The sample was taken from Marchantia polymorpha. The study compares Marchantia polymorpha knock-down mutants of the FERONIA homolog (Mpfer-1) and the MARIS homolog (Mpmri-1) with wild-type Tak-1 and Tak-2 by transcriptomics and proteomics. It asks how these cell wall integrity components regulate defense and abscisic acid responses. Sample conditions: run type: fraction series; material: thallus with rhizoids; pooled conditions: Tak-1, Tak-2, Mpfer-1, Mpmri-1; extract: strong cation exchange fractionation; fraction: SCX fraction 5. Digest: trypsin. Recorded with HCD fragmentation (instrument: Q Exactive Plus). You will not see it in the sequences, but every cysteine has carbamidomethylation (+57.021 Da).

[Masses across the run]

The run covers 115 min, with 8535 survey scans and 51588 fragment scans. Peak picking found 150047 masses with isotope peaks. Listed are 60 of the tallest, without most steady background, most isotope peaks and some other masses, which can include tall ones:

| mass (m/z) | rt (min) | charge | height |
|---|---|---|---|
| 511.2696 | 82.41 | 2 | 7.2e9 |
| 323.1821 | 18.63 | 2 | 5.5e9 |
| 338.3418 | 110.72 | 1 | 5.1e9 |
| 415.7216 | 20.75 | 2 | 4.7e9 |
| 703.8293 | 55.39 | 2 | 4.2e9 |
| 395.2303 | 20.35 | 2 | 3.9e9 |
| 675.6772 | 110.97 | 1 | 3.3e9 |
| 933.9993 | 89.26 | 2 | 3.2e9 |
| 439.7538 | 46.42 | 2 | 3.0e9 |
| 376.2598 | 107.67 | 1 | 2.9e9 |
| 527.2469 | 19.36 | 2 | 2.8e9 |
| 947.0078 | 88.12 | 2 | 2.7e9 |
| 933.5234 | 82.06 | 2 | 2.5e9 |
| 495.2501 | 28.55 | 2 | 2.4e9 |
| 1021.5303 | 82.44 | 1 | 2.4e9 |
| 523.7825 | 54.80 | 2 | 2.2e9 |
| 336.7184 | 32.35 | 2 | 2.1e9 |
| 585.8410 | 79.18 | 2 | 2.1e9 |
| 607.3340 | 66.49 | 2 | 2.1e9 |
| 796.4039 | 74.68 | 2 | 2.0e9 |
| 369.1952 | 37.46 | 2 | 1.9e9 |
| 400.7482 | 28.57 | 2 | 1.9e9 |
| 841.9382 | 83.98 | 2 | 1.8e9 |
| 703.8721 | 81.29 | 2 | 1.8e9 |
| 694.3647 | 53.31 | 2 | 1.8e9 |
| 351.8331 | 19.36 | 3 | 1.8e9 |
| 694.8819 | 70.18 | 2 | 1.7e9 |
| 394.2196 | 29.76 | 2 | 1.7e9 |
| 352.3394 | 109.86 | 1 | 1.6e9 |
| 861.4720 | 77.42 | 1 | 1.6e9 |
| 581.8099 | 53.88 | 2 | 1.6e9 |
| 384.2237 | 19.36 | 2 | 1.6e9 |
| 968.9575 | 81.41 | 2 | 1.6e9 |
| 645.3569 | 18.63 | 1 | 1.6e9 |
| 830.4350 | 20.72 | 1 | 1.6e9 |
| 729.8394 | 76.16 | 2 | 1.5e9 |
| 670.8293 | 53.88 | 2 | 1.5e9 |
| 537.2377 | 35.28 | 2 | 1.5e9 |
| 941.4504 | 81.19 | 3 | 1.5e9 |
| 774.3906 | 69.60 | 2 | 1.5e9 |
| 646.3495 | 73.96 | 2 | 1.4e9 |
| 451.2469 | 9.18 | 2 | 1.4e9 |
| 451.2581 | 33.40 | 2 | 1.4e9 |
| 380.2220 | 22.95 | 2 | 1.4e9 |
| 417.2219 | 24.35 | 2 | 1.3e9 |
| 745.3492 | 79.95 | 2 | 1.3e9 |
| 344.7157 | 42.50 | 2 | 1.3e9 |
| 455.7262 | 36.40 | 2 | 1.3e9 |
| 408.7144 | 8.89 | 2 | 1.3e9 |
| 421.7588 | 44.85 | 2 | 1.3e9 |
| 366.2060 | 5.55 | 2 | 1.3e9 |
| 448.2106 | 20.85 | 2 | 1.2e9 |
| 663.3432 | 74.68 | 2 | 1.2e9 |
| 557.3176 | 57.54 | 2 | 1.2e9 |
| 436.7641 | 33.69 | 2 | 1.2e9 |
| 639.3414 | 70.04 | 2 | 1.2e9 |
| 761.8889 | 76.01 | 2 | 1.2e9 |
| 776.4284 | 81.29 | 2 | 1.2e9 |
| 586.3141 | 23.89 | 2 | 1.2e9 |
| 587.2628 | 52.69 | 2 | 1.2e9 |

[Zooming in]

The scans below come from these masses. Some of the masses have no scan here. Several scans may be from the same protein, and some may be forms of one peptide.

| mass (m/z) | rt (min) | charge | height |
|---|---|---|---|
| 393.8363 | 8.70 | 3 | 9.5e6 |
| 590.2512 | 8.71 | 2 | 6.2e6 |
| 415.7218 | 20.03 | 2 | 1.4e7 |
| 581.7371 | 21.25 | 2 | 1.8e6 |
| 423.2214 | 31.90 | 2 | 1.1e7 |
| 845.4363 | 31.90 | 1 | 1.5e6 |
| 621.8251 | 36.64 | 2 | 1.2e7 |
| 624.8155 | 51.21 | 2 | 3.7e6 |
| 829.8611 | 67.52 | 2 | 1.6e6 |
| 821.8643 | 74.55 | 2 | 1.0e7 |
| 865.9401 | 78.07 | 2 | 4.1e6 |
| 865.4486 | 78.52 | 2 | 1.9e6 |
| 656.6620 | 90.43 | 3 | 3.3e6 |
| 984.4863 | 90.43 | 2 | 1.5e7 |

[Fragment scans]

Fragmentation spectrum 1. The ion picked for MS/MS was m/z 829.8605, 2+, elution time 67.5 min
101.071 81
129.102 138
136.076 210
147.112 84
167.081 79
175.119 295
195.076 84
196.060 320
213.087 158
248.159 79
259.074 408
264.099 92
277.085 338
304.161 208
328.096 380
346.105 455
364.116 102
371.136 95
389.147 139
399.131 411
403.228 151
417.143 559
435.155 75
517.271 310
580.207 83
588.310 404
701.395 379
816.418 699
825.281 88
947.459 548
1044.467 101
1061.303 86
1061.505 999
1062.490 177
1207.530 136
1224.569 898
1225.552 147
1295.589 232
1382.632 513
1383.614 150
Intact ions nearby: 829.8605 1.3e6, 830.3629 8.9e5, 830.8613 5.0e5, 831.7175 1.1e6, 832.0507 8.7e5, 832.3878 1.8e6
Peaks accounted for: 175.119 y1, 304.161 y2, 403.228 y3, 517.271 y4, 588.310 y5, 701.395 y6, 816.418 y7, 947.459 y8, 1061.505 y9, 1224.569 y10, 1382.632 y12, 277.085 b2, 364.116 b3, 435.155 b4, 1044.467 y9-NH3, 1207.530 y10-NH3, 213.087 b2-CH4SO, 259.074 b2-H2O, 346.105 b3-H2O, 417.143 b4-H2O, 580.207 b5-H2O, 825.281 b7-H2O, 136.076 imm(Y)
Match: EM(ox)SAYNMDLANVER, 0.99

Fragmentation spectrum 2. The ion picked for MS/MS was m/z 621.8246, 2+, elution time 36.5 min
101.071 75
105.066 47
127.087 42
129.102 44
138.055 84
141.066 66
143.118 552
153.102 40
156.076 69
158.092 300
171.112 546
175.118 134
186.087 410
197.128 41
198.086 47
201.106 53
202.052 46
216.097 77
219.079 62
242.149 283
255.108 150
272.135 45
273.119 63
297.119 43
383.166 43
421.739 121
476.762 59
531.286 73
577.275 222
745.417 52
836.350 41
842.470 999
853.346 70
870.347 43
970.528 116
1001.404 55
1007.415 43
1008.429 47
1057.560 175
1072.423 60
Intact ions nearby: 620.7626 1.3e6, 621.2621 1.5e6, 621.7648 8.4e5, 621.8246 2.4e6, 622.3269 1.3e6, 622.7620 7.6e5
Peaks accounted for: 175.118 y1, 531.286 y4, 745.417 y6, 842.470 y7, 421.739 y7++, 970.528 y8, 1057.560 y9, 186.087 b2, 273.119 b3, 476.762 y8-H2O++, 255.108 b3-H2O, 383.166 b4-H2O, 158.092 a2, 198.086 int SQ-H2O, 216.097 int SQ, 242.149 int IQ, 101.071 imm(Q)
Match: NASQPTIQVER, 0.99

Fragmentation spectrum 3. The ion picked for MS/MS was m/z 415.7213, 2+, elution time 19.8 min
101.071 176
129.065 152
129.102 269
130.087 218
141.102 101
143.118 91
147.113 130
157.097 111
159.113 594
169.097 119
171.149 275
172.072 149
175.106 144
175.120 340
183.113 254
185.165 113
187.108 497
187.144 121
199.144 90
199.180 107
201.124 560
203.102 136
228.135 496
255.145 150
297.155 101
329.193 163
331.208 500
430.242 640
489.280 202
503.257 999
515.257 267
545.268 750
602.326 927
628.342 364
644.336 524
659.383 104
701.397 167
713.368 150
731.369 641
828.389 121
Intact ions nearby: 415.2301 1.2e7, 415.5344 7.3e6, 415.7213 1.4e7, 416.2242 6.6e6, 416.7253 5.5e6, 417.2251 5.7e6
Peaks accounted for: 175.120 y1, 430.242 y4, 545.268 y5, 644.336 y6, 731.369 y7, 187.108 b2, 255.145 y2-NH3, 169.097 b2-H2O, 159.113 a2
Match: VSVDGTPR, 0.99

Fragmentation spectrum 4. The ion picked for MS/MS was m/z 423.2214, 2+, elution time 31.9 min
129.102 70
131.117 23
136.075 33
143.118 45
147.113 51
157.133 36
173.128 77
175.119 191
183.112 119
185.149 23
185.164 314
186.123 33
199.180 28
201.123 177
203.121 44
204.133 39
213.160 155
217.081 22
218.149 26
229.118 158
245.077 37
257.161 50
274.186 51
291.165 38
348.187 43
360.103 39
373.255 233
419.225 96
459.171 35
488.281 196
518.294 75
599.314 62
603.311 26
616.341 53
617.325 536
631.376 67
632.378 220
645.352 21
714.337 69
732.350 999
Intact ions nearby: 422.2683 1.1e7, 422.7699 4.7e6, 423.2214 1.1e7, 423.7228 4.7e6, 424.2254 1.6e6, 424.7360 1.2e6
Peaks accounted for: 175.119 y1, 274.186 y2, 373.255 y3, 488.281 y4, 617.325 y5, 732.350 y6, 229.118 b2, 257.161 y2-NH3, 599.314 y5-H2O, 714.337 y6-H2O, 201.123 a2, 217.081 int DE-CO, 245.077 int DE, 360.103 int DED, 459.171 int DEDV
Match: IDEDVVR, 0.99
Probable second peptide in the scan: VIIVAGSGK (2+, m/z 422.27): 147.113 y1, 204.133 y2, 213.160 b2, 291.165 y3, 348.187 y4, 419.225 y5, 518.294 y6, 631.376 y7

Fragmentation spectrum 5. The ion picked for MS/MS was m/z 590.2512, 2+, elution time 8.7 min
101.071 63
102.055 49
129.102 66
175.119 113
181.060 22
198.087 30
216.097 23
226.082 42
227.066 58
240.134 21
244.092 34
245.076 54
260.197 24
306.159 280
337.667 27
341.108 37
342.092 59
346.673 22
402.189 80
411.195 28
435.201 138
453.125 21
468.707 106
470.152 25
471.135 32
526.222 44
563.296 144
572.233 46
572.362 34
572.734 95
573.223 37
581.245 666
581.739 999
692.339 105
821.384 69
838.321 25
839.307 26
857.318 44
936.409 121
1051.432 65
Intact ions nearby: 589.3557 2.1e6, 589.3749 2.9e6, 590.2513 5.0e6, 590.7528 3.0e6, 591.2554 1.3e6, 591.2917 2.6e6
Peaks accounted for: 175.119 y1, 306.159 y2, 435.201 y3, 563.296 y4, 692.339 y5, 346.673 y5++, 821.384 y6, 411.195 y6++, 936.409 y7, 468.707 y7++, 1051.432 y8, 526.222 y8++, 244.092 b2, 337.667 y5-H2O++, 402.189 y6-H2O++, 226.082 b2-H2O, 227.066 b2-NH3, 341.108 b3-H2O, 342.092 b3-NH3, 470.152 b4-H2O, 471.135 b4-NH3, 857.318 b7-NH3, 101.071 a1, 216.097 a2, 581.245 precursor-H2O++, 581.739 precursor-NH3++, 245.076 int DE, 102.055 imm(E)
Match: QDDEEKEMR, 0.99

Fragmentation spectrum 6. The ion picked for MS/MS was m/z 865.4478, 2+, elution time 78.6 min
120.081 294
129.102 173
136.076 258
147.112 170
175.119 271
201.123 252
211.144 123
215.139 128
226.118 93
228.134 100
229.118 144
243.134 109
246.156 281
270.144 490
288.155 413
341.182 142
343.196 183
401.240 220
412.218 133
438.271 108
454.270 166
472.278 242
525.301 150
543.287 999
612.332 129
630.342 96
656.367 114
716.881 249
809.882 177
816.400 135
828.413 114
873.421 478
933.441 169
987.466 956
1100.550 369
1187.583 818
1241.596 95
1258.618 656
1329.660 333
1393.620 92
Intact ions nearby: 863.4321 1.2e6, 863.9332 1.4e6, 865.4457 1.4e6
Peaks accounted for: 175.119 y1, 246.156 y2, 543.287 y5, 656.367 y6, 816.400 y7, 873.421 y8, 987.466 y9, 1100.550 y10, 1187.583 y11, 1258.618 y12, 1329.660 y13, 288.155 b3, 401.240 b4, 472.278 b5, 630.342 b7, 1241.596 y12-NH3, 270.144 b3-H2O, 454.270 b5-H2O, 525.301 b6-H2O, 612.332 b7-H2O, 201.123 int SI, 211.144 int IP, 228.134 int IN, 343.196 int LAAS
Match: SSILAASINGCIPAEAR, 0.99

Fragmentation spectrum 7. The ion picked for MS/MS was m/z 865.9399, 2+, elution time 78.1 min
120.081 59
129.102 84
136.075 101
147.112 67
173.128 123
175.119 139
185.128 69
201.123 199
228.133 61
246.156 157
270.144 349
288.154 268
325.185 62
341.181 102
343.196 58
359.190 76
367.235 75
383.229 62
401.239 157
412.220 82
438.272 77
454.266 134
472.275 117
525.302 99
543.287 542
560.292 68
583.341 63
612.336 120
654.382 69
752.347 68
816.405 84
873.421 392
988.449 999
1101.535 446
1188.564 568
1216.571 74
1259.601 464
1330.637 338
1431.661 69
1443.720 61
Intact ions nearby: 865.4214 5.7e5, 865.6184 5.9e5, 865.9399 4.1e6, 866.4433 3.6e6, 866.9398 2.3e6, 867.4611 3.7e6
Compared with scan 6, the neutral mass is about 0.98 Da heavier. Recurring here: that scan's b3, b4, b5, y1, y2, y5, y7 and y8. Moved by the same mass: scan 6's y9 to 988.449, y10 to 1101.535, y11 to 1188.564, y12 to 1259.601, y13 to 1330.637.
Peaks accounted for: 175.119 y1, 246.156 y2, 543.287 y5, 816.405 y7, 873.421 y8, 988.449 y9, 1101.535 y10, 1188.564 y11, 1259.601 y12, 1330.637 y13, 1443.720 y14, 288.154 b3, 401.239 b4, 472.275 b5, 270.144 b3-H2O, 383.229 b4-H2O, 454.266 b5-H2O, 525.302 b6-H2O, 612.336 b7-H2O, 173.128 int SI-CO, 185.128 int LA, 201.123 int SI, 343.196 int LAAS
Match: SSILAASIN(deam)GCIPAEAR, 0.98

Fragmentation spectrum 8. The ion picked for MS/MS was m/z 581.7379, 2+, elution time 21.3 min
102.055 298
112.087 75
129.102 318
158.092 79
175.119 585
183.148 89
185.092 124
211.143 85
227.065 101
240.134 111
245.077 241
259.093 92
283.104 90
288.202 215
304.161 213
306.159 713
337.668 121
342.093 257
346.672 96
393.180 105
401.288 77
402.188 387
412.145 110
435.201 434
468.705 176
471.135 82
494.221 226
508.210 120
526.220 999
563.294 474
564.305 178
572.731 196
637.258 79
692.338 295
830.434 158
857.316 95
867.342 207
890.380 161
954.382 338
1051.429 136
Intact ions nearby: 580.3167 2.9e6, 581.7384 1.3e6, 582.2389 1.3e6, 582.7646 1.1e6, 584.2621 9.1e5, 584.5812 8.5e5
Against scan 5, this peptide measures about 17.03 Da lighter. The peaks in common include that scan's y2, y3, y4, y5, y5++, y7++, y8 and y8++. Moved by the same mass: scan 5's b2 to 227.065.
Peaks accounted for: 175.119 y1, 306.159 y2, 435.201 y3, 563.294 y4, 692.338 y5, 346.672 y5++, 468.705 y7++, 1051.429 y8, 526.220 y8++, 227.065 b2, 342.093 b3, 471.135 b4, 857.316 b7, 158.092 y1-NH3, 337.668 y5-H2O++, 402.188 y6-H2O++, 572.731 precursor-H2O++, 245.077 int DE, 259.093 int EE, 102.055 imm(E), 112.087 imm(R-NH3)
Match: (pyro)-QDDEEKEMR, 0.99

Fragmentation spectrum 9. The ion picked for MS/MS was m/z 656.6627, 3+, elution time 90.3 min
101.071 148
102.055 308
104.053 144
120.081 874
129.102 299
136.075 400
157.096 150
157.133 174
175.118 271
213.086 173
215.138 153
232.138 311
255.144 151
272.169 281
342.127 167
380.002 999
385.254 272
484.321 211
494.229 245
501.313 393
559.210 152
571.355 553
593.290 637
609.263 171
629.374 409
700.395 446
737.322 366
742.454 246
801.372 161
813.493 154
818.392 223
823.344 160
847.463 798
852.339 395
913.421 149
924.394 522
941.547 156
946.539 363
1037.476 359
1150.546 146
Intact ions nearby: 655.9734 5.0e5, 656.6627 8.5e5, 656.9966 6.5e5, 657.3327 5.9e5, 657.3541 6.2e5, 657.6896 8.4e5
Peaks accounted for: 175.118 y1, 272.169 y2, 385.254 y3, 484.321 y4, 571.355 y5, 700.395 y6, 847.463 y7, 946.539 y8, 255.144 y2-NH3, 102.055 a1, 101.071 imm(Q), 120.081 imm(F), 136.075 imm(Y)
Match: EGYSSAVQEAVFESVLPR, 0.90

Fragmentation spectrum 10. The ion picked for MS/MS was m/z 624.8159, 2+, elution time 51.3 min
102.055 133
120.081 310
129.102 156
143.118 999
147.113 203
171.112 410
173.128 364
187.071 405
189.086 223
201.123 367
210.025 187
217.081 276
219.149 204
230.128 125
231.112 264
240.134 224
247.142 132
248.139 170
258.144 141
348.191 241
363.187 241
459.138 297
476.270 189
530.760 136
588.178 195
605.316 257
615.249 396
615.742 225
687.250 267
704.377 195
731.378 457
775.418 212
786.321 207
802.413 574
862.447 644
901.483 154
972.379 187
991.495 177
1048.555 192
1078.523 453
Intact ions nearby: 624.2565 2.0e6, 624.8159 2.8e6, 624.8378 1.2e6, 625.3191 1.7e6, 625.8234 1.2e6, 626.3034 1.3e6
Peaks accounted for: 147.113 y1, 363.187 y3, 476.270 y4, 605.316 y5, 704.377 y6, 775.418 y7, 862.447 y8, 991.495 y9, 1078.523 y10, 171.112 b2, 258.144 b3, 129.102 y1-H2O, 530.760 y10-H2O++, 240.134 b3-H2O, 143.118 a2, 173.128 int LS-CO, 189.086 int SE-CO, 201.123 int LS, 217.081 int SE, 102.055 imm(E)
Match: GLSESAVEISEK, 0.90

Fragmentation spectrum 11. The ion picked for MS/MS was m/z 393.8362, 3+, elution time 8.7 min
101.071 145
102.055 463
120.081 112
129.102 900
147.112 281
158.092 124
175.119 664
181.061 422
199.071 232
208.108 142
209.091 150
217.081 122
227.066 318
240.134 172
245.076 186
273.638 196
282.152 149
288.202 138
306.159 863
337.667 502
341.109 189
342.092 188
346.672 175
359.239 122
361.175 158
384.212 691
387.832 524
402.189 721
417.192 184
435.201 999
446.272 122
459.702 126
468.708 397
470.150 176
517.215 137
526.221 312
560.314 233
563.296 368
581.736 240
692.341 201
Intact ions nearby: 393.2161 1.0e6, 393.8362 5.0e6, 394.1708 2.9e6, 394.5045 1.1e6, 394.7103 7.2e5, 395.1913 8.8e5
Same neutral mass as scan 5, in a different charge state and at about the same time. The peaks in common include scan 5's y1, y2, y3, y4, y5, y5++, y7++ and y8++.
Peaks accounted for: 175.119 y1, 306.159 y2, 435.201 y3, 563.296 y4, 282.152 y4++, 692.341 y5, 346.672 y5++, 468.708 y7++, 526.221 y8++, 158.092 y1-NH3, 417.192 y3-H2O, 273.638 y4-NH3++, 337.667 y5-H2O++, 402.189 y6-H2O++, 459.702 y7-H2O++, 517.215 y8-H2O++, 227.066 b2-NH3, 341.109 b3-H2O, 342.092 b3-NH3, 470.150 b4-H2O, 101.071 a1, 387.832 precursor-H2O+++, 217.081 int DE-CO, 245.076 int DE, 102.055 imm(E)
Match: QDDEEKEMR, 0.99

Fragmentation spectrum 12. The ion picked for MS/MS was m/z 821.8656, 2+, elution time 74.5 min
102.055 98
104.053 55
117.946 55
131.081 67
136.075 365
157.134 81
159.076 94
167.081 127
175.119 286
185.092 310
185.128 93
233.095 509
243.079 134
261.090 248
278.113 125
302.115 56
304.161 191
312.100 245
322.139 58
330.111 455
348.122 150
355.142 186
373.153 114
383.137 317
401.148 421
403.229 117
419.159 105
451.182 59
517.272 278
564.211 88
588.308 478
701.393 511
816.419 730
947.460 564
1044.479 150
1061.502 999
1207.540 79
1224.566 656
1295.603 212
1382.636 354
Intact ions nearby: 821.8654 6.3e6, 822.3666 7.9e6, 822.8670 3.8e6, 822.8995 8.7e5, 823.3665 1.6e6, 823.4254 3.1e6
Relative to scan 1, the neutral mass is about 15.99 Da lighter. Recurring here: that scan's y4, y5, y6, y7, y8, y9, y10 and y12. Moved by the same mass: scan 1's b2 to 261.090, b3 to 348.122, b4 to 419.159.
Peaks accounted for: 175.119 y1, 304.161 y2, 403.229 y3, 517.272 y4, 588.308 y5, 701.393 y6, 816.419 y7, 947.460 y8, 1061.502 y9, 1224.566 y10, 1295.603 y11, 1382.636 y12, 261.090 b2, 348.122 b3, 419.159 b4, 1044.479 y9-NH3, 1207.540 y10-NH3, 243.079 b2-H2O, 330.111 b3-H2O, 401.148 b4-H2O, 564.211 b5-H2O, 102.055 a1, 233.095 a2, 131.081 int SA-CO, 157.134 int LA-CO, 159.076 int SA, 185.128 int LA, 278.113 int YN, 322.139 int SAY, 104.053 imm(M), 136.075 imm(Y)
Match: EMSAYNMDLANVER, 0.99

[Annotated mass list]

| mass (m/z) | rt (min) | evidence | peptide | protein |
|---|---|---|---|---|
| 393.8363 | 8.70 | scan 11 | QDDEEKEMR | glycine--tRNA ligase (A0A2R6W1I8) |
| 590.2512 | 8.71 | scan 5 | QDDEEKEMR | glycine--tRNA ligase (A0A2R6W1I8) |
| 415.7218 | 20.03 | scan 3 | VSVDGTPR | glycine--tRNA ligase (A0A2R6W1I8) |
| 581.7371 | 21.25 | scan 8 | (pyro)-QDDEEKEMR | glycine--tRNA ligase (A0A2R6W1I8) |
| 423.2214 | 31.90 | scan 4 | IDEDVVR | glycine--tRNA ligase (A0A2R6W1I8) |
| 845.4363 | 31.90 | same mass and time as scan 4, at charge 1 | IDEDVVR | glycine--tRNA ligase (A0A2R6W1I8) |
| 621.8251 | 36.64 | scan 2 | NASQPTIQVER | glycine--tRNA ligase (A0A2R6W1I8) |
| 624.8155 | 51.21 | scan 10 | GLSESAVEISEK | glycine--tRNA ligase (A0A2R6W1I8) |
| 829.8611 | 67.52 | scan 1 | EM(ox)SAYNMDLANVER | glycine--tRNA ligase (A0A2R6W1I8) |
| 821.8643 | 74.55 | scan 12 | EMSAYNMDLANVER | glycine--tRNA ligase (A0A2R6W1I8) |
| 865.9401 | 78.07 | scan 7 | SSILAASIN(deam)GCIPAEAR | glycine--tRNA ligase (A0A2R6W1I8) |
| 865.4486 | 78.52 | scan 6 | SSILAASINGCIPAEAR | glycine--tRNA ligase (A0A2R6W1I8) |
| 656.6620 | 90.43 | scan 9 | EGYSSAVQEAVFESVLPR | glycine--tRNA ligase (A0A2R6W1I8) |
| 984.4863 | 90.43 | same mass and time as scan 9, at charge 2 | EGYSSAVQEAVFESVLPR | glycine--tRNA ligase (A0A2R6W1I8) |

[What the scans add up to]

- Scans 1, 2, 3, 4, 5, 6, 7, 8, 9, 10, 11 and 12: 8 peptides of glycine--tRNA ligase (MARPO_0186s0003, A0A2R6W1I8). These scans cover residues 98-109, 312-325, 469-476, 489-497, 614-624, 652-668, 734-740 and 847-864 of its 1114 residues.